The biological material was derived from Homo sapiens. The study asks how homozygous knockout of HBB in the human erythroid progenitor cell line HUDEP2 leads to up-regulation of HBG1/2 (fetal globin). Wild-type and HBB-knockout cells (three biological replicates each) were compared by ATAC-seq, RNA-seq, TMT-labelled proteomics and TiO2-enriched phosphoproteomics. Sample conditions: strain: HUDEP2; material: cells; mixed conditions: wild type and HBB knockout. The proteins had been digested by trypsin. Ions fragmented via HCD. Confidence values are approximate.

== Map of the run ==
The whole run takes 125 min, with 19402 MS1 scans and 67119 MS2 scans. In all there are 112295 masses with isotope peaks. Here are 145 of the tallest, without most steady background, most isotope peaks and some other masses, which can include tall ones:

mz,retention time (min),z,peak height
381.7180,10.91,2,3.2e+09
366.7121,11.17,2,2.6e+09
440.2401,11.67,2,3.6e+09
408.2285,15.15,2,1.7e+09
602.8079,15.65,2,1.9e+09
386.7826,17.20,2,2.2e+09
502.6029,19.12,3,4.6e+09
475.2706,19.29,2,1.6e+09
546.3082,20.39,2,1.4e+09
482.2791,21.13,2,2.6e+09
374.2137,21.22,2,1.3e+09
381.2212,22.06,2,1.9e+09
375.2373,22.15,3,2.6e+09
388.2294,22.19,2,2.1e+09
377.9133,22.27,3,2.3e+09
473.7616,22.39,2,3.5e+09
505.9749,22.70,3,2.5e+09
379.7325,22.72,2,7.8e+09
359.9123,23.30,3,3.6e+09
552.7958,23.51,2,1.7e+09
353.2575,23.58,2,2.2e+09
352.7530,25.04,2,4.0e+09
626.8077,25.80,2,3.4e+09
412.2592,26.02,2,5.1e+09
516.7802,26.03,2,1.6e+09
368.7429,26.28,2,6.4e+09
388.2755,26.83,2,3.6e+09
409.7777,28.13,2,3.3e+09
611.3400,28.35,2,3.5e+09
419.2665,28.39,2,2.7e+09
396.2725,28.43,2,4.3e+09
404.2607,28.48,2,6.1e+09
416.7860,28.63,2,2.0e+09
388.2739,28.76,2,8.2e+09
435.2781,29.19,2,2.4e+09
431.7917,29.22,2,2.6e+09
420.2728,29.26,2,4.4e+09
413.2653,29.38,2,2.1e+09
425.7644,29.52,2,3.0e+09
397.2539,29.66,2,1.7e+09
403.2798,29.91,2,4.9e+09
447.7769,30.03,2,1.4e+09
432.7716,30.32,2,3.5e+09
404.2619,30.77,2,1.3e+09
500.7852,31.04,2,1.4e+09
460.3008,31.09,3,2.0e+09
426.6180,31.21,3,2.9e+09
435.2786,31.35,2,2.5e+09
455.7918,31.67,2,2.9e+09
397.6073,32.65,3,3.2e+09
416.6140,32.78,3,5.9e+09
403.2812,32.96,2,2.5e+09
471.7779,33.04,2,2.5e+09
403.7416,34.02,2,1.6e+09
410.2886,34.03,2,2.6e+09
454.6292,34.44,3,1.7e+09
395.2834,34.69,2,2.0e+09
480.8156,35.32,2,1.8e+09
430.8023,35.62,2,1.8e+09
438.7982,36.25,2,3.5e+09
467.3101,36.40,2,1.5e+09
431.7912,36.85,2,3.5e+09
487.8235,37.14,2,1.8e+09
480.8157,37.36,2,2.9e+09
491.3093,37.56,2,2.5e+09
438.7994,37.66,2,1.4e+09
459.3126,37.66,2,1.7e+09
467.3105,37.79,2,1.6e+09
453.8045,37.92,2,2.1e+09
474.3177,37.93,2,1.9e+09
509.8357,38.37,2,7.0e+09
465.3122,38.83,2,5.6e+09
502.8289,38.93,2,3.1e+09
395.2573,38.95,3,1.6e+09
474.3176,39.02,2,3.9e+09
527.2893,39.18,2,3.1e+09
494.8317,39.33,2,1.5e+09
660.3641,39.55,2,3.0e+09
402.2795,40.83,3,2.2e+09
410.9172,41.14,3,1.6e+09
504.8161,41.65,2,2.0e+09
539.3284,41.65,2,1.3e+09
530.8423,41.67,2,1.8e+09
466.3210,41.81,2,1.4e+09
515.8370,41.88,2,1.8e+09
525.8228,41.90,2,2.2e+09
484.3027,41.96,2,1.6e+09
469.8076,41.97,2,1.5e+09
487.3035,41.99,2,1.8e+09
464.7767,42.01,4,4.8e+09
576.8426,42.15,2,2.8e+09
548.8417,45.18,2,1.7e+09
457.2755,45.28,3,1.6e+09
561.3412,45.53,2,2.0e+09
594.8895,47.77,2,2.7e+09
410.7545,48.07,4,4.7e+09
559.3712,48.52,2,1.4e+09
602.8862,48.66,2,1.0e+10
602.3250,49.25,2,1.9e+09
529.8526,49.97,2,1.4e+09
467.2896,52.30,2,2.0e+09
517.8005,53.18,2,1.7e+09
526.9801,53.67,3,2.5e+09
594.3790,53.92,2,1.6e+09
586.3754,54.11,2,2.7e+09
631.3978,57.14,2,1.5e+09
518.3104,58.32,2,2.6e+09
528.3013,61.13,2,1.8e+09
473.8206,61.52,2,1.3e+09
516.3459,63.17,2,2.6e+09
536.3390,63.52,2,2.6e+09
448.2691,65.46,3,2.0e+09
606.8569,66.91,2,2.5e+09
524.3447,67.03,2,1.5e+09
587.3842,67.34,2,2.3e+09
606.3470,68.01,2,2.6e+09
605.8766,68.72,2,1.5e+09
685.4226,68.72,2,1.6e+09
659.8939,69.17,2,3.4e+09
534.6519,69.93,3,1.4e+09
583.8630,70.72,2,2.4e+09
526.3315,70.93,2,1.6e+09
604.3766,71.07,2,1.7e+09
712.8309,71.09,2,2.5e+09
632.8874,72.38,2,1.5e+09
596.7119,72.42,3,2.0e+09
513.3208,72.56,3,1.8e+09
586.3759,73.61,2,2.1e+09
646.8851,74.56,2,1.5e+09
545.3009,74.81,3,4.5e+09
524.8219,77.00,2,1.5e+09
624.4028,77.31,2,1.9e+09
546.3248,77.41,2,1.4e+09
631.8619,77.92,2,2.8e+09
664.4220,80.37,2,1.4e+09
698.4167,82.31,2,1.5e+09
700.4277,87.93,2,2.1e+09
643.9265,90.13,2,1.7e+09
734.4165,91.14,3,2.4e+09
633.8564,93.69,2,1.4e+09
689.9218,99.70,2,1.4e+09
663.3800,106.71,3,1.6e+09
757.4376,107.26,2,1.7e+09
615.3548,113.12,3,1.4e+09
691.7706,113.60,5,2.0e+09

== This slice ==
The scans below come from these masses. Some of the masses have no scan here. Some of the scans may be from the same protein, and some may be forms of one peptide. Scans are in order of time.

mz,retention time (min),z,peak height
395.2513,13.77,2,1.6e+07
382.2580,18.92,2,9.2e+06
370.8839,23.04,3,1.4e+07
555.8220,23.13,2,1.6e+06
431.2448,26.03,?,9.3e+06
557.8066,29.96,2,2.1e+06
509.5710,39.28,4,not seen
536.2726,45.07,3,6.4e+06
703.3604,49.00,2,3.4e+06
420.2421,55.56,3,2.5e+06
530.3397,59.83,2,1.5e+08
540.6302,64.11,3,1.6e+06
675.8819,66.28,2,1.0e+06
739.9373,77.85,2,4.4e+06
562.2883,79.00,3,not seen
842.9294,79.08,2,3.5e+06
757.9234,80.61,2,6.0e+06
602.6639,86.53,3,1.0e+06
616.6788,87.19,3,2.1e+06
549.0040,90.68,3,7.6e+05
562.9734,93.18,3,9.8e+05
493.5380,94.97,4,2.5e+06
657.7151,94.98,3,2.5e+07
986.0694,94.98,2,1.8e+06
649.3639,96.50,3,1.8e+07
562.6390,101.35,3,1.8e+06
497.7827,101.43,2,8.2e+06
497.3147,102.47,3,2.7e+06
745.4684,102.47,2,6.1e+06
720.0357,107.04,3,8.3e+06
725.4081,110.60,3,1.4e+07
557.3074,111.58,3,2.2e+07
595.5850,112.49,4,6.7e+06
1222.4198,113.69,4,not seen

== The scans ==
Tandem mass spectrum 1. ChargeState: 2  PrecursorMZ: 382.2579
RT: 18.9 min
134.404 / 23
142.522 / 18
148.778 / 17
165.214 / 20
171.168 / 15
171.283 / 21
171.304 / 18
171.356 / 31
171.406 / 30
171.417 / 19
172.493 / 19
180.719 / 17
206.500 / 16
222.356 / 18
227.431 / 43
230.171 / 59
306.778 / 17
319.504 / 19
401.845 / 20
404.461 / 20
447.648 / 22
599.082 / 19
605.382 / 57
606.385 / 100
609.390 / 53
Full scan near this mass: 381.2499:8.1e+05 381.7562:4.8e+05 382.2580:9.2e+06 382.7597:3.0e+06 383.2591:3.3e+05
Leading candidate: no peptide assigned

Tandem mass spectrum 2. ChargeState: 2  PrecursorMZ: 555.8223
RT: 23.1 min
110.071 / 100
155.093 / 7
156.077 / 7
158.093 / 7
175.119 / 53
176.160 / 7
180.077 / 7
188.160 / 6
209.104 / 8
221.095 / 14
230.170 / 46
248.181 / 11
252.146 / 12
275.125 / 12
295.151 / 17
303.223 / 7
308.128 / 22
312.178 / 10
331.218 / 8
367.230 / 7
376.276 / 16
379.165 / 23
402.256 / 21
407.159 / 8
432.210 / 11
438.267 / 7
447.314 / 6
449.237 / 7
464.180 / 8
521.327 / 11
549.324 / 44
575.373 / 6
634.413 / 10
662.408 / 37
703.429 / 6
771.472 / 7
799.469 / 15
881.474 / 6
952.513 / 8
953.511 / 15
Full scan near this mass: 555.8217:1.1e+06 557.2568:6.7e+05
Leading candidate: [TMT6plex]-TAFIHHR (prob. 99%)
Annotation:
| m/z | ion |
|---|---|
| 110.071 | Imm-H |
| 158.093 | y1-NH3 |
| 175.119 | y1 |
| 230.170 | intact tag |
| 275.125 | internal HH |
| 295.151 | y2-NH3 |
| 303.223 | a1 |
| 312.178 | y2 |
| 331.218 | b1 |
| 402.256 | b2 |
| 432.210 | y3-NH3 |
| 449.237 | y3 |
| 521.327 | a3 |
| 549.324 | b3 |
| 634.413 | a4 |
| 662.408 | b4 |
| 771.472 | a5 |
| 799.469 | b5 |

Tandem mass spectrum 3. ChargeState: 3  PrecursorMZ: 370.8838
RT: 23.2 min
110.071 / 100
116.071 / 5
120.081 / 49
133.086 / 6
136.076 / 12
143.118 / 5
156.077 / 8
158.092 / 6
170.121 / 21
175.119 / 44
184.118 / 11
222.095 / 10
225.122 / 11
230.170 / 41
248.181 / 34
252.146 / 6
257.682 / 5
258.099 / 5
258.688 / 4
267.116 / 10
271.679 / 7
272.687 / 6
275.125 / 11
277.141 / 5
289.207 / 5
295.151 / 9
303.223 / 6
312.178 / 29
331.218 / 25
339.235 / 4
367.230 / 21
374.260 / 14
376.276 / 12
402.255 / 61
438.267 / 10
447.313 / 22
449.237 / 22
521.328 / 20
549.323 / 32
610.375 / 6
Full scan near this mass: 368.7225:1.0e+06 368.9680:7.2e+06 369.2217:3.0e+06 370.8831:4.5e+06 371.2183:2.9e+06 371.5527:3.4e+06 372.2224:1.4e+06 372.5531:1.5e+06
Same neutral mass as scan 2, at another charge and at about the same time. Recurring here: scan 2's b1, b2, b3, y1, y2 and y3.
Leading candidate: [TMT6plex]-TAFIHHR (prob. 99%)
Annotation:
| m/z | ion |
|---|---|
| 110.071 | Imm-H |
| 120.081 | Imm-F |
| 158.092 | y1-NH3 |
| 175.119 | y1 |
| 225.122 | y3²⁺ |
| 230.170 | intact tag |
| 275.125 | internal HH |
| 295.151 | y2-NH3 |
| 303.223 | a1 |
| 312.178 | y2 |
| 331.218 | b1 |
| 374.260 | a2 |
| 402.255 | b2 |
| 449.237 | y3 |
| 521.328 | a3 |
| 549.323 | b3 |

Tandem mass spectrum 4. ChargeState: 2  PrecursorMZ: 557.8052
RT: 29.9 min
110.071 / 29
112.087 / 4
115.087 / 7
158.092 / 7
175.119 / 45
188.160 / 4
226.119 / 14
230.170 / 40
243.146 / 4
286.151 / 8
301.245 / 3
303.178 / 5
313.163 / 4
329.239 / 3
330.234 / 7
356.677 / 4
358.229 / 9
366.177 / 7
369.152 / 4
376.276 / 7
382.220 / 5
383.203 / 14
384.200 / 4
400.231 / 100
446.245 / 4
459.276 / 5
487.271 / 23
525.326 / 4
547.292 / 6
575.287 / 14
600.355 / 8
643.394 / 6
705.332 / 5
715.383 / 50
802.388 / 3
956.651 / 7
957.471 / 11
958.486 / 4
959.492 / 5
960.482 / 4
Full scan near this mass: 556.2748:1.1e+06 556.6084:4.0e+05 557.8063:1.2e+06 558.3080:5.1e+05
Leading candidate: [TMT6plex]-QELDPQR (prob. 99%)
Annotation:
| m/z | ion |
|---|---|
| 112.087 | Imm-R-NH3 |
| 158.092 | y1-NH3 |
| 175.119 | y1 |
| 226.119 | internal PQ |
| 230.170 | intact tag |
| 286.151 | y2-NH3 |
| 303.178 | y2 |
| 330.234 | a1 |
| 358.229 | b1 |
| 382.220 | y3-H2O |
| 383.203 | y3-NH3 |
| 400.231 | y3 |
| 459.276 | a2 |
| 487.271 | b2 |
| 600.355 | b3 |
| 715.383 | b4 |

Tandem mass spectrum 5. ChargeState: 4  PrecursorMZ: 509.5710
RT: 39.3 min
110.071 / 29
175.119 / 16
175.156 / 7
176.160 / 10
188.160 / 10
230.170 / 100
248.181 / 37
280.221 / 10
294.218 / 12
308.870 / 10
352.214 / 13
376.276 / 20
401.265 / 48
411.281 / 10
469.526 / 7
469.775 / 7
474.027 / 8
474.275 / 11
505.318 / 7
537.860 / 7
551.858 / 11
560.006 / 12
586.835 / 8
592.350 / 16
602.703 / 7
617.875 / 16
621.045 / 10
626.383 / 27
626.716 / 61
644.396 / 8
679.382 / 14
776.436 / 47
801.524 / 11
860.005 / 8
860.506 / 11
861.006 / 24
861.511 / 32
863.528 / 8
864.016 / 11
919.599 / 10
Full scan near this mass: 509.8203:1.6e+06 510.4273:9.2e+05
Leading candidate: [TMT6plex]-K[TMT6plex]VDTK[TMT6plex]PSSEK[TMT6plex] (prob. 99%)
Annotation:
| m/z | ion |
|---|---|
| 230.170 | intact tag |
| 294.218 | b1²⁺ |
| 376.276 | y1 |
| 401.265 | b3²⁺ |
| 505.318 | y2 |
| 592.350 | y3 |
| 617.875 | y7²⁺ |
| 679.382 | y4 |
| 776.436 | y5 |
| 801.524 | b3 |

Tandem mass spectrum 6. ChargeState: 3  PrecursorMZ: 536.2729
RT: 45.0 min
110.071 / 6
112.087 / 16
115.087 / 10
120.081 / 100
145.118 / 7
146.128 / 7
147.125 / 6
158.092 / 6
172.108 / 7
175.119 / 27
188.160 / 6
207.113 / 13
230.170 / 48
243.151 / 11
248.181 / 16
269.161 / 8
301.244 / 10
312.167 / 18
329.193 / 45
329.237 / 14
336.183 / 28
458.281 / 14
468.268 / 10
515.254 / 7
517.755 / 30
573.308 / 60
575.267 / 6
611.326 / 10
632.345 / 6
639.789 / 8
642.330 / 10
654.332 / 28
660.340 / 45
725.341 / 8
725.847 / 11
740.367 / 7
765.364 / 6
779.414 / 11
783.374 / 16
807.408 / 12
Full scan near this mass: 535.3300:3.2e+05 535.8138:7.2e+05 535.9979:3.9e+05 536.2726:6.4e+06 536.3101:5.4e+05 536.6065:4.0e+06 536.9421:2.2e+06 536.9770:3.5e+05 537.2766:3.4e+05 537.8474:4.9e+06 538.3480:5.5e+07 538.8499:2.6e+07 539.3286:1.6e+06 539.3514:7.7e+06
Leading candidate: [TMT6plex]-VEDSFEGERPGR (prob. 99%)
Annotation:
| m/z | ion |
|---|---|
| 112.087 | Imm-R-NH3 |
| 120.081 | Imm-F |
| 158.092 | y1-NH3 |
| 175.119 | y1 |
| 230.170 | intact tag |
| 243.151 | y4²⁺ |
| 301.244 | a1 |
| 312.167 | y3-NH3 |
| 329.193 | y3 |
| 329.237 | b1 |
| 336.183 | y6²⁺ |
| 458.281 | b2 |
| 468.268 | y4-NH3 |
| 517.755 | y9²⁺ |
| 573.308 | b3 |
| 575.267 | y10²⁺ |
| 632.345 | a4 |
| 639.789 | y11²⁺ |
| 642.330 | b4-H2O |
| 654.332 | y6-NH3 |
| 660.340 | b4 |
| 779.414 | a5 |
| 783.374 | y7-NH3 |
| 807.408 | b5 |

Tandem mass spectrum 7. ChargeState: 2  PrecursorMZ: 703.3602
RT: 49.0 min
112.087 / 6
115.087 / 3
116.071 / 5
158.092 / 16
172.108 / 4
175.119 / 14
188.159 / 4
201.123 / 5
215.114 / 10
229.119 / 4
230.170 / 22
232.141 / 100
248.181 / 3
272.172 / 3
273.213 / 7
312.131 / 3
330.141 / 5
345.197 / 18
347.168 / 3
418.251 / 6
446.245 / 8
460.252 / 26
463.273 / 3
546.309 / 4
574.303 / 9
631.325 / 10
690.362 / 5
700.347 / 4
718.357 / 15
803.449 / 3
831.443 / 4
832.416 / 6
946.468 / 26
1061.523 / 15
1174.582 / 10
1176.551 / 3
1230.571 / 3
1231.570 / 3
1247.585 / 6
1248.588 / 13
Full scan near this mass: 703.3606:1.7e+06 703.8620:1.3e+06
Leading candidate: [TMT6plex]-DTQGSLDLDGR (prob. 99%)
Annotation:
| m/z | ion |
|---|---|
| 112.087 | Imm-R-NH3 |
| 158.092 | y1-NH3 |
| 175.119 | y1 |
| 201.123 | internal SL |
| 215.114 | y2-NH3 |
| 229.119 | internal LD |
| 230.170 | intact tag |
| 232.141 | y2 |
| 330.141 | y3-NH3 |
| 345.197 | b1 |
| 347.168 | y3 |
| 418.251 | a2 |
| 446.245 | b2 |
| 460.252 | y4 |
| 546.309 | a3 |
| 574.303 | b3 |
| 631.325 | b4 |
| 690.362 | a5 |
| 700.347 | b5-H2O |
| 718.357 | b5 |
| 803.449 | a6 |
| 831.443 | b6 |
| 832.416 | y8 |
| 946.468 | b7 |
| 1061.523 | y10 |
| 1174.582 | b9 |

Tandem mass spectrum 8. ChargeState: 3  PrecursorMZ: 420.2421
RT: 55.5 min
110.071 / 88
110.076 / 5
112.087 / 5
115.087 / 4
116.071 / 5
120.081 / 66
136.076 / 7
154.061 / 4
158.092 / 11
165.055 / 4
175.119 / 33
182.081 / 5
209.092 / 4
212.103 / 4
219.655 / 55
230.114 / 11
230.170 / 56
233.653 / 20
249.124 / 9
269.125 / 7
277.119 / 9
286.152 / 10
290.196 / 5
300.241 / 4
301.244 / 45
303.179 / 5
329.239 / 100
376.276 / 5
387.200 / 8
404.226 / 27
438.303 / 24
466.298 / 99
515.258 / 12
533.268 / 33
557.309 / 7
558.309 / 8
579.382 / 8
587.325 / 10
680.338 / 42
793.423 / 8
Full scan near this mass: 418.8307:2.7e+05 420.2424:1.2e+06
Leading candidate: [TMT6plex]-VHLFETQR (prob. 99%)
Annotation:
| m/z | ion |
|---|---|
| 110.071 | Imm-H |
| 112.087 | Imm-R-NH3 |
| 120.081 | Imm-F |
| 158.092 | y1-NH3 |
| 175.119 | y1 |
| 212.103 | internal TQ-H2O |
| 230.114 | internal TQ |
| 230.170 | intact tag |
| 233.653 | b2²⁺ |
| 249.124 | internal FE-CO |
| 277.119 | internal FE |
| 286.152 | y2-NH3 |
| 290.196 | b3²⁺ |
| 301.244 | a1 |
| 303.179 | y2 |
| 329.239 | b1 |
| 387.200 | y3-NH3 |
| 404.226 | y3 |
| 438.303 | a2 |
| 466.298 | b2 |
| 515.258 | y4-H2O |
| 533.268 | y4 |
| 579.382 | b3 |
| 680.338 | y5 |
| 793.423 | y6 |

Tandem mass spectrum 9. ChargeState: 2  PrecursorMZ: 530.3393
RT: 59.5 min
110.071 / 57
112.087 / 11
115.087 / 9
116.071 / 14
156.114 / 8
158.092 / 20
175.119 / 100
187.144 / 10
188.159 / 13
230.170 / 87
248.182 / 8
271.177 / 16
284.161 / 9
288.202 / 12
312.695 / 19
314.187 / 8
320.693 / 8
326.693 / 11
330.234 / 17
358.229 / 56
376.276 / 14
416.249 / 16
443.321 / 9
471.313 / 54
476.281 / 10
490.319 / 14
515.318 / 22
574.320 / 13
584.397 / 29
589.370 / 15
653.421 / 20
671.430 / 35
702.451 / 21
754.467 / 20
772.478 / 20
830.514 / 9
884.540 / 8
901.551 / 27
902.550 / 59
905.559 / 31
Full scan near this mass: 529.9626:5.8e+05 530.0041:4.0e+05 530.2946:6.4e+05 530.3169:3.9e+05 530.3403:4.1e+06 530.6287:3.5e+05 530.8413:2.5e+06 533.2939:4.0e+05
Leading candidate: [TMT6plex]-QIISTIR (prob. 99%)
Annotation:
| m/z | ion |
|---|---|
| 112.087 | Imm-R-NH3 |
| 158.092 | y1-NH3 |
| 175.119 | y1 |
| 230.170 | intact tag |
| 271.177 | y2-NH3 |
| 288.202 | y2 |
| 330.234 | a1 |
| 358.229 | b1 |
| 443.321 | a2 |
| 471.313 | b2 |
| 476.281 | y4 |
| 584.397 | b3 |
| 589.370 | y5 |
| 653.421 | b4-H2O |
| 671.430 | b4 |
| 702.451 | y6 |
| 754.467 | b5-H2O |
| 772.478 | b5 |

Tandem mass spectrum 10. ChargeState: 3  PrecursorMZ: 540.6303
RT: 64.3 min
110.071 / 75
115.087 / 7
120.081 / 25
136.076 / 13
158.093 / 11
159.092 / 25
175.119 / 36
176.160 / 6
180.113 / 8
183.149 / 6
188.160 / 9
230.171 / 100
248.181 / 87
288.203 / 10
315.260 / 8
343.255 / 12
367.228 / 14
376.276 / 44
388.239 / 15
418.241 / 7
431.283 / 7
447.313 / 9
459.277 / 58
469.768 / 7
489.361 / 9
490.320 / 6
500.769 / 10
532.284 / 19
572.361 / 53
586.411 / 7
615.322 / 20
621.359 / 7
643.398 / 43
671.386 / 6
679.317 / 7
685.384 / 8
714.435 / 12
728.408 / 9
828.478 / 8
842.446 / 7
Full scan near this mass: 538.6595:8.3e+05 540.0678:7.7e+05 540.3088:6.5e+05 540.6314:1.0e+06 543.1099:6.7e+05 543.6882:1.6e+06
Leading candidate: [TMT6plex]-SAALAANLM[Oxidation]NSGVR (prob. 99%)
Annotation:
| m/z | ion |
|---|---|
| 158.093 | y1-NH3 |
| 175.119 | y1 |
| 230.171 | intact tag |
| 388.239 | b2 |
| 418.241 | y4 |
| 431.283 | a3 |
| 459.277 | b3 |
| 532.284 | y5 |
| 572.361 | b4 |
| 615.322 | y6-CH4SO |
| 643.398 | b5 |
| 679.317 | y6 |
| 714.435 | b6 |
| 728.408 | y7-CH4SO |
| 828.478 | b7 |
| 842.446 | y8-CH4SO |

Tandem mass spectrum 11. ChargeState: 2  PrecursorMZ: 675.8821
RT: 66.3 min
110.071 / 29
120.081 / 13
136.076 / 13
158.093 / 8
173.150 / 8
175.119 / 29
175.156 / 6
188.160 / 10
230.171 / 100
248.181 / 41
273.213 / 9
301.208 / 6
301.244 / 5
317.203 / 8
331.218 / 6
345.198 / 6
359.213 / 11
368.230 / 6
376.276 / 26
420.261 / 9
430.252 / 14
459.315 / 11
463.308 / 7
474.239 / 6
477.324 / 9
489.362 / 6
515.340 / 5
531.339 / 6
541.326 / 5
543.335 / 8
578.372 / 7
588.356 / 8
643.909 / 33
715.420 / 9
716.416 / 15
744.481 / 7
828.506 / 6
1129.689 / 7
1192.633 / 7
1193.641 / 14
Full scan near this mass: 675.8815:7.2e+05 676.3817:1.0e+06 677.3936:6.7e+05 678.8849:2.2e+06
Leading candidate: [TMT6plex]-STLGQYSPLR (prob. 99%)
Annotation:
| m/z | ion |
|---|---|
| 136.076 | Imm-Y |
| 158.093 | y1-NH3 |
| 175.119 | y1 |
| 230.171 | intact tag |
| 317.203 | b1 |
| 368.230 | y3-NH3 |
| 531.339 | b3 |
| 588.356 | b4 |
| 716.416 | b5 |

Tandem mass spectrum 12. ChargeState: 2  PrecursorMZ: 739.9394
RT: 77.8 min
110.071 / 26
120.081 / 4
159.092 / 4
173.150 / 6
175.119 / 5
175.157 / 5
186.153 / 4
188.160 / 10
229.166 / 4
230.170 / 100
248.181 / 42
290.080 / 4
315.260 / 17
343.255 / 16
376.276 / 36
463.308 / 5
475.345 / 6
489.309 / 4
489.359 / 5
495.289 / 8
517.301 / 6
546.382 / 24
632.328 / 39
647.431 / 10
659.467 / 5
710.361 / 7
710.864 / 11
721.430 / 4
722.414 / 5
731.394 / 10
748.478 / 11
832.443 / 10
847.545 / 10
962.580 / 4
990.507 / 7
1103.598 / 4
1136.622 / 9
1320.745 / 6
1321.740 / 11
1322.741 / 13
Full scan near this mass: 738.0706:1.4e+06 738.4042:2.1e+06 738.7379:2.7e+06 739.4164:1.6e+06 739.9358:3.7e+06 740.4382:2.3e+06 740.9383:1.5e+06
Leading candidate: [+229.1629]-LC[+71.0371]DVTTGLK[+229.1629] (prob. 90%)
Annotation:
| m/z | ion |
|---|---|
| 230.170 | intact tag |
| 290.080 | internal C[+71.0371]D |
| 315.260 | a1 |
| 343.255 | b1 |
| 376.276 | y1 |
| 489.309 | a2 |
| 489.359 | y2 |
| 517.301 | b2 |
| 546.382 | y3 |
| 632.328 | b3 |
| 647.431 | y4 |
| 731.394 | b4 |
| 748.478 | y5 |
| 832.443 | b5 |
| 847.545 | y6 |
| 962.580 | y7 |
| 990.507 | b7 |
| 1103.598 | b8 |
| 1136.622 | y8 |

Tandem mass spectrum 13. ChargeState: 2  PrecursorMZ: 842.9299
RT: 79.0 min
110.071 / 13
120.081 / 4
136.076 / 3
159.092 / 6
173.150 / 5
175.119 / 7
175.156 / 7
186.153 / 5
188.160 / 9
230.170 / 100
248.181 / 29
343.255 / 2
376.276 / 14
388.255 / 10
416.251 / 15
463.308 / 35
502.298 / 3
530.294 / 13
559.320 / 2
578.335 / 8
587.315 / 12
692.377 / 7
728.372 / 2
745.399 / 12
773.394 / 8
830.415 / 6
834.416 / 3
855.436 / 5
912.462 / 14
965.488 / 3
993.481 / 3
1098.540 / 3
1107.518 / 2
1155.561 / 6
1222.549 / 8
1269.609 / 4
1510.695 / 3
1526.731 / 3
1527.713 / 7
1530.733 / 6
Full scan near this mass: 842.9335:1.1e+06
Leading candidate: [TMT6plex]-WNGWGYNDSK[TMT6plex] (prob. 99%)
Annotation:
| m/z | ion |
|---|---|
| 136.076 | Imm-Y |
| 159.092 | Imm-W |
| 230.170 | intact tag |
| 376.276 | y1 |
| 388.255 | a1 |
| 416.251 | b1 |
| 463.308 | y2 |
| 502.298 | a2 |
| 530.294 | b2 |
| 559.320 | a3 |
| 578.335 | y3 |
| 587.315 | b3 |
| 692.377 | y4 |
| 745.399 | a4 |
| 773.394 | b4 |
| 830.415 | b5 |
| 834.416 | prec-NH3²⁺ |
| 855.436 | y5 |
| 912.462 | y6 |
| 965.488 | a6 |
| 993.481 | b6 |
| 1098.540 | y7 |
| 1107.518 | b7 |
| 1155.561 | y8 |
| 1222.549 | b8 |
| 1269.609 | y9 |

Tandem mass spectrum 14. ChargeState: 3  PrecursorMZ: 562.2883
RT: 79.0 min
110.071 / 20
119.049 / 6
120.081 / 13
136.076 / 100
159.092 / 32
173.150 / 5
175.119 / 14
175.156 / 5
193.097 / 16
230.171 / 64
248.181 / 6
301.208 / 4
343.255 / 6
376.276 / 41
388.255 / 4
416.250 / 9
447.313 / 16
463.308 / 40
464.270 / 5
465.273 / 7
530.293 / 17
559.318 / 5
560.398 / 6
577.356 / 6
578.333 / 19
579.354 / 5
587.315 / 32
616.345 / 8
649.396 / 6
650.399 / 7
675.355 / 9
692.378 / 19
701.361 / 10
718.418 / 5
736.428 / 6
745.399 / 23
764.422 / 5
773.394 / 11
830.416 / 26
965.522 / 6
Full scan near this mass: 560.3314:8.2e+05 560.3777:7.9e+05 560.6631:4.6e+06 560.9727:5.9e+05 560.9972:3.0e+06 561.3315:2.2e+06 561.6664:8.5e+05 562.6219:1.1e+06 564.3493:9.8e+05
Same neutral mass as scan 13, at another charge and at about the same time. Shared peaks include that scan's b2, b3, b4, b5, y1, y2, y3 and y4.
Leading candidate: [TMT6plex]-WNGWGYNDSK[TMT6plex] (prob. 99%)
Annotation:
| m/z | ion |
|---|---|
| 136.076 | Imm-Y |
| 159.092 | Imm-W |
| 230.171 | intact tag |
| 376.276 | y1 |
| 388.255 | a1 |
| 416.250 | b1 |
| 463.308 | y2 |
| 530.293 | b2 |
| 559.318 | a3 |
| 578.333 | y3 |
| 587.315 | b3 |
| 675.355 | y4-NH3 |
| 692.378 | y4 |
| 745.399 | a4 |
| 773.394 | b4 |
| 830.416 | b5 |

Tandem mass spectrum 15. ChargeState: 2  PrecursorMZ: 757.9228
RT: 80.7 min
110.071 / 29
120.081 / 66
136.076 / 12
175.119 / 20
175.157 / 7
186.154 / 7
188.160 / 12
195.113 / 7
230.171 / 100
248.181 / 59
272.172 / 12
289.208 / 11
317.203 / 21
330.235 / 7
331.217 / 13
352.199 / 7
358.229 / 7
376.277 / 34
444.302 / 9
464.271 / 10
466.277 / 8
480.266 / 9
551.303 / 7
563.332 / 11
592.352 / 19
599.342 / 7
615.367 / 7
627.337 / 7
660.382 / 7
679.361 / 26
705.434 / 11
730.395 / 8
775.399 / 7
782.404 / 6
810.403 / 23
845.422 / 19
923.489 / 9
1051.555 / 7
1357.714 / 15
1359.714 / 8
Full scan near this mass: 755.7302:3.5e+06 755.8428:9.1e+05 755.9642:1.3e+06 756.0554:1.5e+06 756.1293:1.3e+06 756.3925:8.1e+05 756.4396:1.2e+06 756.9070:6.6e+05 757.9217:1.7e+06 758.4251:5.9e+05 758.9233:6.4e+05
Leading candidate: [TMT6plex]-SFSQMISEK[TMT6plex] (prob. 99%)
Annotation:
| m/z | ion |
|---|---|
| 120.081 | Imm-F |
| 230.171 | intact tag |
| 289.208 | a1 |
| 317.203 | b1 |
| 376.277 | y1 |
| 464.271 | b2 |
| 551.303 | b3 |
| 592.352 | y3 |
| 679.361 | b4 |
| 705.434 | y4 |
| 782.404 | a5 |
| 810.403 | b5 |
| 923.489 | b6 |

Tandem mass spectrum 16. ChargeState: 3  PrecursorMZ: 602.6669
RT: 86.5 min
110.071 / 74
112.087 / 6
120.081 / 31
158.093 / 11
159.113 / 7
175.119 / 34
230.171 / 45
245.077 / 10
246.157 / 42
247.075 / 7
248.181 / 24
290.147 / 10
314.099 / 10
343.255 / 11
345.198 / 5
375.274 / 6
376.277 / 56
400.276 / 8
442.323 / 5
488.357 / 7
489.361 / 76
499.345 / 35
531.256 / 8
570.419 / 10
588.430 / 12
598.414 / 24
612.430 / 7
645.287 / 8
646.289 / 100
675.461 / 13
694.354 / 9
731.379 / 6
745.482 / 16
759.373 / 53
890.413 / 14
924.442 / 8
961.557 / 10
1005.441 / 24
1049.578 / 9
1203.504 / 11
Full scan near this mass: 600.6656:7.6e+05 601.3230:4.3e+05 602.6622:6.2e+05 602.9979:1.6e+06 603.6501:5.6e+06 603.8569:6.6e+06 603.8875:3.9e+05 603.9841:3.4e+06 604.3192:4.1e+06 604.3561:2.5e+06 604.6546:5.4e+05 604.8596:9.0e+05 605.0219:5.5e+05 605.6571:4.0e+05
Leading candidate: [TMT6plex]-LVGVFHTEYGALN[Deamidated]R (prob. 98%)
Annotation:
| m/z | ion |
|---|---|
| 110.071 | Imm-H |
| 112.087 | Imm-R-NH3 |
| 120.081 | Imm-F |
| 158.093 | y1-NH3 |
| 175.119 | y1 |
| 230.171 | intact tag |
| 290.147 | y2 |
| 343.255 | b1 |
| 442.323 | b2 |
| 499.345 | b3 |
| 531.256 | y9²⁺ |
| 570.419 | a4 |
| 598.414 | b4 |
| 694.354 | y6 |
| 745.482 | b5 |
| 924.442 | y8 |

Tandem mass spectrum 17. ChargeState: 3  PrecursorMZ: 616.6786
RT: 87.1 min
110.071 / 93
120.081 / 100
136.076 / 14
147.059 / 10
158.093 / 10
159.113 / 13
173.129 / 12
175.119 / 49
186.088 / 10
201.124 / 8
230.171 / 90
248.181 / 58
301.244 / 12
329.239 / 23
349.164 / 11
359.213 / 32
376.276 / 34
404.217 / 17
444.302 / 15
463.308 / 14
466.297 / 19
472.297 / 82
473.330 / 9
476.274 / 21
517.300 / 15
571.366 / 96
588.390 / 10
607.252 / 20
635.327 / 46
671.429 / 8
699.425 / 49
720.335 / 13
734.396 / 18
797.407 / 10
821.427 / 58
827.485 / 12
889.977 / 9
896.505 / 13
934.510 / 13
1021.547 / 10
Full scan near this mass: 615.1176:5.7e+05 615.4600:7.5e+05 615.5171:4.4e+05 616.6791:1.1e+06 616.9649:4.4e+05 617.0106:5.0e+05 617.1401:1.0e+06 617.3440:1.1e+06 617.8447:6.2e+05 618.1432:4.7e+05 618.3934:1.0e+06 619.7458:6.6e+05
Leading candidate: [TMT6plex]-EIVQQSLSVGNFAAR (prob. 99%)
Annotation:
| m/z | ion |
|---|---|
| 120.081 | Imm-F |
| 158.093 | y1-NH3 |
| 173.129 | internal SL-CO |
| 175.119 | y1 |
| 201.124 | internal SL |
| 230.171 | intact tag |
| 359.213 | b1 |
| 444.302 | a2 |
| 472.297 | b2 |
| 571.366 | b3 |
| 635.327 | y6 |
| 671.429 | a4 |
| 699.425 | b4 |
| 734.396 | y7 |
| 821.427 | y8 |
| 827.485 | b5 |
| 896.505 | b6-H2O |
| 934.510 | y9 |
| 1021.547 | y10 |

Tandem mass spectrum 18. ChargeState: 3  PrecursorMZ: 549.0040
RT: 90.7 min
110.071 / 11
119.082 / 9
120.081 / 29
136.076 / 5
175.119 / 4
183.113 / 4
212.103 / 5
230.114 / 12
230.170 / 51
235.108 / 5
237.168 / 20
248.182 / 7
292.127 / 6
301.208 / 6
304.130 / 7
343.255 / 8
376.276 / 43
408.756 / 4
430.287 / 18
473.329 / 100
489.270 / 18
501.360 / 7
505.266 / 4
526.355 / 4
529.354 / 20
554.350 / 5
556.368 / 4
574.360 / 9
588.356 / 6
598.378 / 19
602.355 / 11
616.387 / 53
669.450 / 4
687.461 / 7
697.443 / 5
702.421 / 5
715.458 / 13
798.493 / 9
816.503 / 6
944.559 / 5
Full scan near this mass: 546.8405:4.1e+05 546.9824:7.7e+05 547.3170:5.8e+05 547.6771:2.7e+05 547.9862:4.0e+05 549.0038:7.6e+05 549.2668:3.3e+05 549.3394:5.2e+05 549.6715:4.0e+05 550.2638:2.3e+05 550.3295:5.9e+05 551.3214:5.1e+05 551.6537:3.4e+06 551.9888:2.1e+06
Leading candidate: [TMT6plex]-LSVSVTQLDPK[TMT6plex] (prob. 99%)
Annotation:
| m/z | ion |
|---|---|
| 212.103 | internal TQ-H2O |
| 230.114 | internal TQ |
| 230.170 | intact tag |
| 237.168 | y2²⁺ |
| 343.255 | b1 |
| 376.276 | y1 |
| 430.287 | b2 |
| 473.329 | y2 |
| 501.360 | a3 |
| 529.354 | b3 |
| 588.356 | y3 |
| 598.378 | b4-H2O |
| 616.387 | b4 |
| 687.461 | a5 |
| 697.443 | b5-H2O |
| 715.458 | b5 |
| 798.493 | b6-H2O |
| 816.503 | b6 |
| 944.559 | b7 |

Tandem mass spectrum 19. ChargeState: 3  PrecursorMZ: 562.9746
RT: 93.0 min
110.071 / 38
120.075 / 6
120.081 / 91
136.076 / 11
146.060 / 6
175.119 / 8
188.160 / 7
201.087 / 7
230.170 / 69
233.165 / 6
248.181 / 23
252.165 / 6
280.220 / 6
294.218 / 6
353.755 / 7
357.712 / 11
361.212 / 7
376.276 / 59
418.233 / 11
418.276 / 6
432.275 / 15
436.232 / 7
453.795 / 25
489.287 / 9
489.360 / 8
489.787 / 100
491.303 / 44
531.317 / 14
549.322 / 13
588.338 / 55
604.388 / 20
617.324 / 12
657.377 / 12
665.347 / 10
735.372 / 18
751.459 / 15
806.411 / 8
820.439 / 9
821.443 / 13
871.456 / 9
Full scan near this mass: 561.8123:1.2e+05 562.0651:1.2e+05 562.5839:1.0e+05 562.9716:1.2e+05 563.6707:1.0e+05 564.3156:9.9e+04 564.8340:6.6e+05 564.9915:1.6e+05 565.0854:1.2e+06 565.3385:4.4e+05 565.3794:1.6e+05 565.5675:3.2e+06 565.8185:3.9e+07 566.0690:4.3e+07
Leading candidate: [TMT6plex]-MGIGM[Oxidation]AEFLDK[TMT6plex] isolated at M+1 (prob. 99%)
Annotation:
| m/z | ion |
|---|---|
| 120.081 | Imm-F |
| 201.087 | internal AE |
| 230.170 | intact tag |
| 361.212 | b1 |
| 376.276 | y1 |
| 418.233 | b2 |
| 491.303 | y2 |
| 531.317 | b3 |
| 588.338 | b4 |
| 604.388 | y3 |
| 735.372 | b5 |
| 751.459 | y4 |
| 806.411 | b6 |
| 871.456 | b7-CH4SO |

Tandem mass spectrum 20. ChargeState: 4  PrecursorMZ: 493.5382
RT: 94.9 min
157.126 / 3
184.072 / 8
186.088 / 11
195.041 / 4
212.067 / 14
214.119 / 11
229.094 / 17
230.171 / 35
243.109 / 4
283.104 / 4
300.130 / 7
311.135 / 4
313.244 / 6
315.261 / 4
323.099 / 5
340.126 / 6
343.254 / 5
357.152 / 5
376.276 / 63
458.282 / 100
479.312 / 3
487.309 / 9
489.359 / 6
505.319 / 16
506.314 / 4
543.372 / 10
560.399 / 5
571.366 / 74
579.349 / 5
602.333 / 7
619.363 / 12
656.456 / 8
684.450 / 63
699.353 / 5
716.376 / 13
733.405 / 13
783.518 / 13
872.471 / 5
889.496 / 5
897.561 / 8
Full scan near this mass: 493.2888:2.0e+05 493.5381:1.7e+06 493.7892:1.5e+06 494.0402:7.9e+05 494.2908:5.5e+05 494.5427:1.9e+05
Leading candidate: [TMT6plex]-LDILVNNAGVNNEK[TMT6plex] (prob. 99%)
Annotation:
| m/z | ion |
|---|---|
| 186.088 | internal NA |
| 214.119 | internal VN |
| 229.094 | internal NN |
| 230.171 | intact tag |
| 243.109 | internal NAG |
| 300.130 | internal NNA |
| 315.261 | a1 |
| 343.254 | b1 |
| 357.152 | internal NNAG |
| 376.276 | y1 |
| 458.282 | b2 |
| 487.309 | y2-H2O |
| 505.319 | y2 |
| 543.372 | a3 |
| 571.366 | b3 |
| 602.333 | y3-NH3 |
| 619.363 | y3 |
| 656.456 | a4 |
| 684.450 | b4 |
| 716.376 | y4-NH3 |
| 733.405 | y4 |
| 783.518 | b5 |
| 872.471 | y6-NH3 |
| 889.496 | y6 |
| 897.561 | b6 |

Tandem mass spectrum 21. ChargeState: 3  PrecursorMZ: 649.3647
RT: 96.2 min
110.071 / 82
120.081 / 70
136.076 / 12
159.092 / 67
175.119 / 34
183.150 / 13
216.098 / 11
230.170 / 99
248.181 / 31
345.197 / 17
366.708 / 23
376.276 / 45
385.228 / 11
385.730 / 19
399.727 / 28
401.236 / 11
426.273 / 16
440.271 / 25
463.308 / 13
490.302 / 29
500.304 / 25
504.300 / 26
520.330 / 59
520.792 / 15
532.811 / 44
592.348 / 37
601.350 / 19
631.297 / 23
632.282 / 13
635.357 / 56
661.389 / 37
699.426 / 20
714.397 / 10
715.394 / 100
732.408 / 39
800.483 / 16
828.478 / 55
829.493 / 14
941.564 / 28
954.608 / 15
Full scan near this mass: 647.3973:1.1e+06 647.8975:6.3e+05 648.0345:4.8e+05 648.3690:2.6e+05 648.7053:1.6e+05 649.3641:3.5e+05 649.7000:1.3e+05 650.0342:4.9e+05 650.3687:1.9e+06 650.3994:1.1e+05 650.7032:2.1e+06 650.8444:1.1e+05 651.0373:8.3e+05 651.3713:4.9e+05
Leading candidate: [TMT6plex]-GGGVTNLLWSPDGSK[TMT6plex] (prob. 99%)
Annotation:
| m/z | ion |
|---|---|
| 159.092 | Imm-W |
| 216.098 | internal TN |
| 230.170 | intact tag |
| 366.708 | y5²⁺ |
| 376.276 | y1 |
| 401.236 | b3 |
| 463.308 | y2 |
| 500.304 | b4 |
| 520.330 | y3 |
| 601.350 | b5 |
| 635.357 | y4 |
| 714.397 | y5-H2O |
| 715.394 | b6 |
| 732.408 | y5 |
| 800.483 | a7 |
| 828.478 | b7 |
| 941.564 | b8 |

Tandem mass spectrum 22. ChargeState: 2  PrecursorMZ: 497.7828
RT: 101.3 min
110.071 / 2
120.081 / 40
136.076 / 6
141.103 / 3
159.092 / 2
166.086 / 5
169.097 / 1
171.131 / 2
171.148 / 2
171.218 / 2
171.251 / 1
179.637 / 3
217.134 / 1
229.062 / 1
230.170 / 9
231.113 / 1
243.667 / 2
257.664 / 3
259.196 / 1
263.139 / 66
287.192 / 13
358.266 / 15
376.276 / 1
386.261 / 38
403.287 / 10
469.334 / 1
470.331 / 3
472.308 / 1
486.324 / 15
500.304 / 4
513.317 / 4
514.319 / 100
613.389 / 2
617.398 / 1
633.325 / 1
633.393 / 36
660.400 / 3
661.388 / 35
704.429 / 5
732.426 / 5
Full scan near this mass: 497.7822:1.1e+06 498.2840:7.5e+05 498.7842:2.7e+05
Leading candidate: [TMT6plex]-GVQFAPF (prob. 98%)
Annotation:
| m/z | ion |
|---|---|
| 120.081 | Imm-F |
| 141.103 | internal AP-CO |
| 166.086 | y1 |
| 169.097 | internal AP |
| 230.170 | intact tag |
| 259.196 | a1 |
| 263.139 | y2 |
| 287.192 | b1 |
| 358.266 | a2 |
| 386.261 | b2 |
| 486.324 | a3 |
| 514.319 | b3 |
| 633.393 | a4 |
| 661.388 | b4 |
| 704.429 | a5 |
| 732.426 | b5 |

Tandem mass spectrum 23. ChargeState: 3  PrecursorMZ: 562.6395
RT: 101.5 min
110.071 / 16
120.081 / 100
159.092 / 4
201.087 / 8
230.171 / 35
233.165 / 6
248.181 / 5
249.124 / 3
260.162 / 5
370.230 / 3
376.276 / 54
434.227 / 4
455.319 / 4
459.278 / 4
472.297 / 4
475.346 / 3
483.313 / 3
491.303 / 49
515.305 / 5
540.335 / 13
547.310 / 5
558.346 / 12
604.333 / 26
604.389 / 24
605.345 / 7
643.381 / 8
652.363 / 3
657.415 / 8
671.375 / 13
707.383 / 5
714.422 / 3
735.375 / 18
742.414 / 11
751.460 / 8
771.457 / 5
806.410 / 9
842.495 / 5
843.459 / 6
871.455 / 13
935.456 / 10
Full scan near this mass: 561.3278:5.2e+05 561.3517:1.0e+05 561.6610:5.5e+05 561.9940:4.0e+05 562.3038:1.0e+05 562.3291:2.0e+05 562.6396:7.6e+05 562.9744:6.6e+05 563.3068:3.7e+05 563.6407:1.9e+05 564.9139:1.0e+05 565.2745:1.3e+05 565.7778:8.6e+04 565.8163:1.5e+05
Leading candidate: [TMT6plex]-M[Oxidation]GIGMAEFLDK[TMT6plex] (prob. 99%)
Annotation:
| m/z | ion |
|---|---|
| 120.081 | Imm-F |
| 201.087 | internal AE |
| 230.171 | intact tag |
| 370.230 | b2-CH4SO |
| 376.276 | y1 |
| 434.227 | b2 |
| 483.313 | b3-CH4SO |
| 491.303 | y2 |
| 540.335 | b4-CH4SO |
| 547.310 | b3 |
| 604.333 | b4 |
| 604.389 | y3 |
| 671.375 | b5-CH4SO |
| 707.383 | a5 |
| 735.375 | b5 |
| 742.414 | b6-CH4SO |
| 751.460 | y4 |
| 806.410 | b6 |
| 843.459 | prec²⁺ |
| 871.455 | b7-CH4SO |
| 935.456 | b7 |

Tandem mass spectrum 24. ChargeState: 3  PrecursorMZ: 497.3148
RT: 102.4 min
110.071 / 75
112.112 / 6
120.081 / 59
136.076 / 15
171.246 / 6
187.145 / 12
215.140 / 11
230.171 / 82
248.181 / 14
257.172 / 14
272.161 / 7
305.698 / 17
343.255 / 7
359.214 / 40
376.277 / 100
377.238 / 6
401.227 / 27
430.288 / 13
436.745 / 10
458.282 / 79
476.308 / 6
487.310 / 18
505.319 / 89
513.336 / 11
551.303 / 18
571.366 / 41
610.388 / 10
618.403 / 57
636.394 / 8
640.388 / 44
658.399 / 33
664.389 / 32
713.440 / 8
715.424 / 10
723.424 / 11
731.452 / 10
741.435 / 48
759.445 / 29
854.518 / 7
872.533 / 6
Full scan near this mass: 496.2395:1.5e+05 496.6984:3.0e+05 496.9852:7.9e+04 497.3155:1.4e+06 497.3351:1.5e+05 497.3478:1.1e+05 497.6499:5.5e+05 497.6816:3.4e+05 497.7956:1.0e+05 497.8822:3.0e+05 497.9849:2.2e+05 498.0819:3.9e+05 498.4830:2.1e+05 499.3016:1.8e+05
Leading candidate: [TMT6plex]-EVISTLLEK[TMT6plex] (prob. 99%)
Annotation:
| m/z | ion |
|---|---|
| 187.145 | internal TL-CO |
| 215.140 | internal TL |
| 230.171 | intact tag |
| 359.214 | b1 |
| 376.277 | y1 |
| 430.288 | a2 |
| 458.282 | b2 |
| 487.310 | y2-H2O |
| 505.319 | y2 |
| 571.366 | b3 |
| 618.403 | y3 |
| 640.388 | b4-H2O |
| 658.399 | b4 |
| 731.452 | a5 |
| 741.435 | b5-H2O |
| 759.445 | b5 |
| 854.518 | b6-H2O |
| 872.533 | b6 |

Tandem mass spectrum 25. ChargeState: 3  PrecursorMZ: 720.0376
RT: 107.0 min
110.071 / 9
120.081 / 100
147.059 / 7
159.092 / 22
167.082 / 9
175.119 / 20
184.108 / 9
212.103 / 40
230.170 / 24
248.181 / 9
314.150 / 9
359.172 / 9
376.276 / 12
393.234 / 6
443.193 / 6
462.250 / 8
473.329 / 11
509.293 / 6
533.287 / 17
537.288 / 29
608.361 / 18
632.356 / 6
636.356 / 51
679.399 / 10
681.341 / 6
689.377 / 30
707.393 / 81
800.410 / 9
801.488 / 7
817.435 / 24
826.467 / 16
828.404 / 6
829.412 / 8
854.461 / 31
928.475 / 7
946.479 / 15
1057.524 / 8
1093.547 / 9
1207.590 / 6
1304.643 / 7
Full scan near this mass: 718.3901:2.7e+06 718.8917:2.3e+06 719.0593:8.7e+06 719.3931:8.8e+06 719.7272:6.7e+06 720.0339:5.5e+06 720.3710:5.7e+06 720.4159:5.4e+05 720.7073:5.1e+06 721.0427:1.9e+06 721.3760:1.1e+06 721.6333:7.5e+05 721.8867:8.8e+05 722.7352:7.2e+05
Leading candidate: [+229.1629]-YGSVAFPNFEQGVAC[+71.0371]LR (prob. 90%)
Annotation:
| m/z | ion |
|---|---|
| 120.081 | Imm-F |
| 175.119 | y1 |
| 184.108 | internal PN-CO |
| 212.103 | internal PN |
| 230.170 | intact tag |
| 359.172 | internal FPN |
| 393.234 | b1 |
| 462.250 | y3 |
| 509.293 | a3 |
| 533.287 | y4 |
| 537.288 | b3 |
| 608.361 | a4 |
| 632.356 | y5 |
| 636.356 | b4 |
| 679.399 | a5 |
| 689.377 | y6 |
| 707.393 | b5 |
| 800.410 | y7-NH3 |
| 817.435 | y7 |
| 826.467 | a6 |
| 854.461 | b6 |
| 928.475 | y8-H2O |
| 946.479 | y8 |
| 1093.547 | y9 |
| 1207.590 | y10 |
| 1304.643 | y11 |

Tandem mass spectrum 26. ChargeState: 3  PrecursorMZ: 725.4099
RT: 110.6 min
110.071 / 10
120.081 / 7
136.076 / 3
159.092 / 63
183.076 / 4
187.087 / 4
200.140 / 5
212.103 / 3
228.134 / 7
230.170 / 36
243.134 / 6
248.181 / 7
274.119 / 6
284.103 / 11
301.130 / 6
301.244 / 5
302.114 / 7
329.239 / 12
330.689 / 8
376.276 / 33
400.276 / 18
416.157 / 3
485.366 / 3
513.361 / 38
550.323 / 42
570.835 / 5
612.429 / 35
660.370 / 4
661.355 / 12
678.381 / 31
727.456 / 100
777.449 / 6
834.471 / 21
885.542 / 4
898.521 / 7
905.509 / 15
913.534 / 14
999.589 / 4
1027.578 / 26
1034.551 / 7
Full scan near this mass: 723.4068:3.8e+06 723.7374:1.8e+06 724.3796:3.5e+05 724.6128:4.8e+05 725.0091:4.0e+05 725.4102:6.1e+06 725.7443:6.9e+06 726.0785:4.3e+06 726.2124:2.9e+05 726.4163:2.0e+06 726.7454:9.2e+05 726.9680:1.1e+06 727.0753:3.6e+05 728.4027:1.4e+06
Leading candidate: [+229.1629]-VALVDWNLEAGVQC[+71.0371]K[+229.1629] (prob. 90%)
Annotation:
| m/z | ion |
|---|---|
| 159.092 | Imm-W |
| 200.140 | internal NL-CO |
| 228.134 | internal NL |
| 230.170 | intact tag |
| 243.134 | internal LE |
| 274.119 | internal DW-CO |
| 301.130 | internal WN |
| 301.244 | a1 |
| 302.114 | internal DW |
| 329.239 | b1 |
| 376.276 | y1 |
| 400.276 | b2 |
| 416.157 | internal DWN |
| 485.366 | a3 |
| 513.361 | b3 |
| 550.323 | y2 |
| 612.429 | b4 |
| 660.370 | y3-H2O |
| 661.355 | y3-NH3 |
| 678.381 | y3 |
| 727.456 | b5 |
| 777.449 | y4 |
| 834.471 | y5 |
| 885.542 | a6 |
| 905.509 | y6 |
| 913.534 | b6 |
| 999.589 | a7 |
| 1027.578 | b7 |
| 1034.551 | y7 |

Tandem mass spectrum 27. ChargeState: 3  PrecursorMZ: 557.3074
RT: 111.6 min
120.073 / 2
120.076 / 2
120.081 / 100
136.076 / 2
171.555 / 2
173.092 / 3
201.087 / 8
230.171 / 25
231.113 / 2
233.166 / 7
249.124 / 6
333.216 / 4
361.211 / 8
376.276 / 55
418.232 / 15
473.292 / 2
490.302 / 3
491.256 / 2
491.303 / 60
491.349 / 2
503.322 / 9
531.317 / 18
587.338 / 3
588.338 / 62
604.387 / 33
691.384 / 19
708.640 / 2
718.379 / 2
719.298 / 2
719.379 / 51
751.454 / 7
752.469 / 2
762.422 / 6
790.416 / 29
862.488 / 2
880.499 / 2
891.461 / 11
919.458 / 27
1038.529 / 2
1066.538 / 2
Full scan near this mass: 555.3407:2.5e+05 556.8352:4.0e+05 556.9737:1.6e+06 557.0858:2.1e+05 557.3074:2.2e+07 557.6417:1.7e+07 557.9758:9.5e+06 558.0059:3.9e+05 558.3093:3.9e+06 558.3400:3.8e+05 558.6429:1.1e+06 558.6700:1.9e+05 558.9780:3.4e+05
Against scan 23, this peptide measures about 16.00 Da lighter. The peaks in common include scan 23's y1, y2, y3 and y4. Shifted by that mass: that scan's b2 to 418.232, b3 to 531.317, b4 to 588.338, b5 to 719.379, b6 to 790.416.
Leading candidate: [TMT6plex]-MGIGMAEFLDK[TMT6plex] (prob. 99%)
Annotation:
| m/z | ion |
|---|---|
| 120.081 | Imm-F |
| 173.092 | internal AE-CO |
| 201.087 | internal AE |
| 230.171 | intact tag |
| 333.216 | a1 |
| 361.211 | b1 |
| 376.276 | y1 |
| 418.232 | b2 |
| 473.292 | y2-H2O |
| 491.303 | y2 |
| 503.322 | a3 |
| 531.317 | b3 |
| 588.338 | b4 |
| 604.387 | y3 |
| 691.384 | a5 |
| 719.379 | b5 |
| 751.454 | y4 |
| 762.422 | a6 |
| 790.416 | b6 |
| 862.488 | y5-H2O |
| 880.499 | y5 |
| 891.461 | a7 |
| 919.458 | b7 |

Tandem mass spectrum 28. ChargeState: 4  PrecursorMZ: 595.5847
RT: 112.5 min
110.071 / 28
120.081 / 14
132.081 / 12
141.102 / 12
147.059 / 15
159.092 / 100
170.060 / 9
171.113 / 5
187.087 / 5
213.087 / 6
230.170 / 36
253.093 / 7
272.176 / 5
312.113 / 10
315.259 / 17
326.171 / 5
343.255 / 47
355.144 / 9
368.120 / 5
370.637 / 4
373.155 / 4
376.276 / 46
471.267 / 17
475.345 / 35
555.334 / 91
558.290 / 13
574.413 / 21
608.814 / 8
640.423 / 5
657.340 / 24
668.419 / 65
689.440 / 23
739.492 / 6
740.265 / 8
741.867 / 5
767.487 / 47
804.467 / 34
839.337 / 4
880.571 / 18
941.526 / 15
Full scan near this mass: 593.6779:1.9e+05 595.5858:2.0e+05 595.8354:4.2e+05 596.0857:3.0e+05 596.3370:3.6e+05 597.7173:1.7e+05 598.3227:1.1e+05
Leading candidate: [+229.1629]-IPDIVLWPTC[+71.0371]HDDVVK[+229.1629] (prob. 90%)
Annotation:
| m/z | ion |
|---|---|
| 110.071 | Imm-H |
| 159.092 | Imm-W |
| 213.087 | internal PD |
| 230.170 | intact tag |
| 253.093 | internal HD |
| 312.113 | internal C[+71.0371]H |
| 315.259 | a1 |
| 326.171 | internal PDI |
| 343.255 | b1 |
| 355.144 | internal PTC[+71.0371]-H2O |
| 368.120 | internal HDD |
| 373.155 | internal PTC[+71.0371] |
| 376.276 | y1 |
| 471.267 | y6²⁺ |
| 475.345 | y2 |
| 555.334 | b3 |
| 558.290 | y7²⁺ |
| 574.413 | y3 |
| 608.814 | y8²⁺ |
| 640.423 | a4 |
| 657.340 | y9²⁺ |
| 668.419 | b4 |
| 689.440 | y4 |
| 739.492 | a5 |
| 740.265 | internal PTC[+71.0371]HDD |
| 741.867 | y10-NH3²⁺ |
| 767.487 | b5 |
| 804.467 | y5 |
| 880.571 | b6 |
| 941.526 | y6 |

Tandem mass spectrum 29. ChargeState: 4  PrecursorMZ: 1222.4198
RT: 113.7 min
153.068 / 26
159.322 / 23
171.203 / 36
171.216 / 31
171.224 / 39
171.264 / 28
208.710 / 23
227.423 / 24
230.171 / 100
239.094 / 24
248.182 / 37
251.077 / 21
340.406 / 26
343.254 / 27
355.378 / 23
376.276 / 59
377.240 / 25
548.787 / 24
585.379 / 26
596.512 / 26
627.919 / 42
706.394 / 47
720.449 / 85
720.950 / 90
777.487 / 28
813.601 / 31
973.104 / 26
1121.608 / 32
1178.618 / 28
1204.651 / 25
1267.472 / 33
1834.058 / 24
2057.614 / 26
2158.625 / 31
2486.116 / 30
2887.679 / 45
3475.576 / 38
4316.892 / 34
Leading candidate: unidentified

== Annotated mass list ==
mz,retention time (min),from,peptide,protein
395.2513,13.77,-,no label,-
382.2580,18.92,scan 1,no label,-
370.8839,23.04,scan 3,[TMT6plex]-TAFIHHR,AAAS
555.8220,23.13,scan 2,[TMT6plex]-TAFIHHR,AAAS
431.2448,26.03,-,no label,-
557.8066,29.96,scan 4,[TMT6plex]-QELDPQR,BEND3
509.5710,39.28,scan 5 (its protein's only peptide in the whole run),[TMT6plex]-K[TMT6plex]VDTK[TMT6plex]PSSEK[TMT6plex],TMEM131L (rests on one peptide)
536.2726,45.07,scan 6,[TMT6plex]-VEDSFEGERPGR,BEND3
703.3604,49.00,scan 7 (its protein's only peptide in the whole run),[TMT6plex]-DTQGSLDLDGR,DOCK11 (rests on one peptide)
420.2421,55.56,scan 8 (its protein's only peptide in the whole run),[TMT6plex]-VHLFETQR,RC3H2 (rests on one peptide)
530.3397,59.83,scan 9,[TMT6plex]-QIISTIR,FDFT1
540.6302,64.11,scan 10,[TMT6plex]-SAALAANLM[Oxidation]NSGVR,HPGD
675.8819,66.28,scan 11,[TMT6plex]-STLGQYSPLR,CFAP97
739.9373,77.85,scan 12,[+229.1629]-LC[+71.0371]DVTTGLK[+229.1629],CFAP97
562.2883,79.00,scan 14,[TMT6plex]-WNGWGYNDSK[TMT6plex],AGPS
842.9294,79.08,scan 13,[TMT6plex]-WNGWGYNDSK[TMT6plex],AGPS
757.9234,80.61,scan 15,[TMT6plex]-SFSQMISEK[TMT6plex],MYO9B
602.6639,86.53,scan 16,[TMT6plex]-LVGVFHTEYGALN[Deamidated]R,NIPSNAP3A
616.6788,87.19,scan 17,[TMT6plex]-EIVQQSLSVGNFAAR,BEND3
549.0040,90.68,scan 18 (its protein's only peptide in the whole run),[TMT6plex]-LSVSVTQLDPK[TMT6plex],WASF1 (rests on one peptide)
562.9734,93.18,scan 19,[TMT6plex]-MGIGM[Oxidation]AEFLDK[TMT6plex] isolated at M+1,FDFT1
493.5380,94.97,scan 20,[TMT6plex]-LDILVNNAGVNNEK[TMT6plex],HPGD
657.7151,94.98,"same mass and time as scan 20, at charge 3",[TMT6plex]-LDILVNNAGVNNEK[TMT6plex],HPGD
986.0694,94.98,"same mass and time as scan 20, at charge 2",[TMT6plex]-LDILVNNAGVNNEK[TMT6plex],HPGD
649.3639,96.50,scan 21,[TMT6plex]-GGGVTNLLWSPDGSK[TMT6plex],AAAS
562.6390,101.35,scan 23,[TMT6plex]-M[Oxidation]GIGMAEFLDK[TMT6plex],FDFT1
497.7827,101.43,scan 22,[TMT6plex]-GVQFAPF,AGPS
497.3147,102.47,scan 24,[TMT6plex]-EVISTLLEK[TMT6plex],MYO9B
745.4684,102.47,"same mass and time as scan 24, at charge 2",[TMT6plex]-EVISTLLEK[TMT6plex],MYO9B
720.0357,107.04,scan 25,[+229.1629]-YGSVAFPNFEQGVAC[+71.0371]LR,AGPS
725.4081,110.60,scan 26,[+229.1629]-VALVDWNLEAGVQC[+71.0371]K[+229.1629],HPGD
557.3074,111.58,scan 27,[TMT6plex]-MGIGMAEFLDK[TMT6plex],FDFT1
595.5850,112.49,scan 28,[+229.1629]-IPDIVLWPTC[+71.0371]HDDVVK[+229.1629],AGPS
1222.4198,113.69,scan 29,no label,-

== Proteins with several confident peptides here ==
- Scans 2, 3 and 21: 2 peptides of Aladin (AAAS, Q9NRG9). These scans cover residues 67-73 and 287-301 of its 546 residues.
- Scans 4, 6 and 17: 3 peptides of BEN domain-containing protein 3 (BEND3, Q5T5X7). These scans cover residues 441-447, 513-524 and 728-742 of its 828 residues.
- Scans 9, 19, 23 and 27: 2 peptides of Squalene synthase (FDFT1, P37268). These scans cover residues 150-160 and 361-367 of its 417 residues.
- Scans 10, 20 and 26: 3 peptides of 15-hydroxyprostaglandin dehydrogenase [NAD(+)] (HPGD, P15428). These scans cover residues 32-46, 85-98 and 164-177 of its 266 residues.
- Scans 11 and 12: 2 peptides of Cilia- and flagella-associated protein 97 (CFAP97, Q9P2B7). These scans cover residues 103-111 and 482-491 of its 532 residues.
- Scans 13, 14, 22, 25 and 28: 4 peptides of Alkyldihydroxyacetonephosphate synthase, peroxisomal (AGPS, O00116). These scans cover residues 93-102, 205-220, 390-406 and 556-562 of its 658 residues.
- Scans 15 and 24: 2 peptides of Unconventional myosin-IXb (MYO9B, Q13459). These scans cover residues 915-923 and 1043-1051 of its 2157 residues.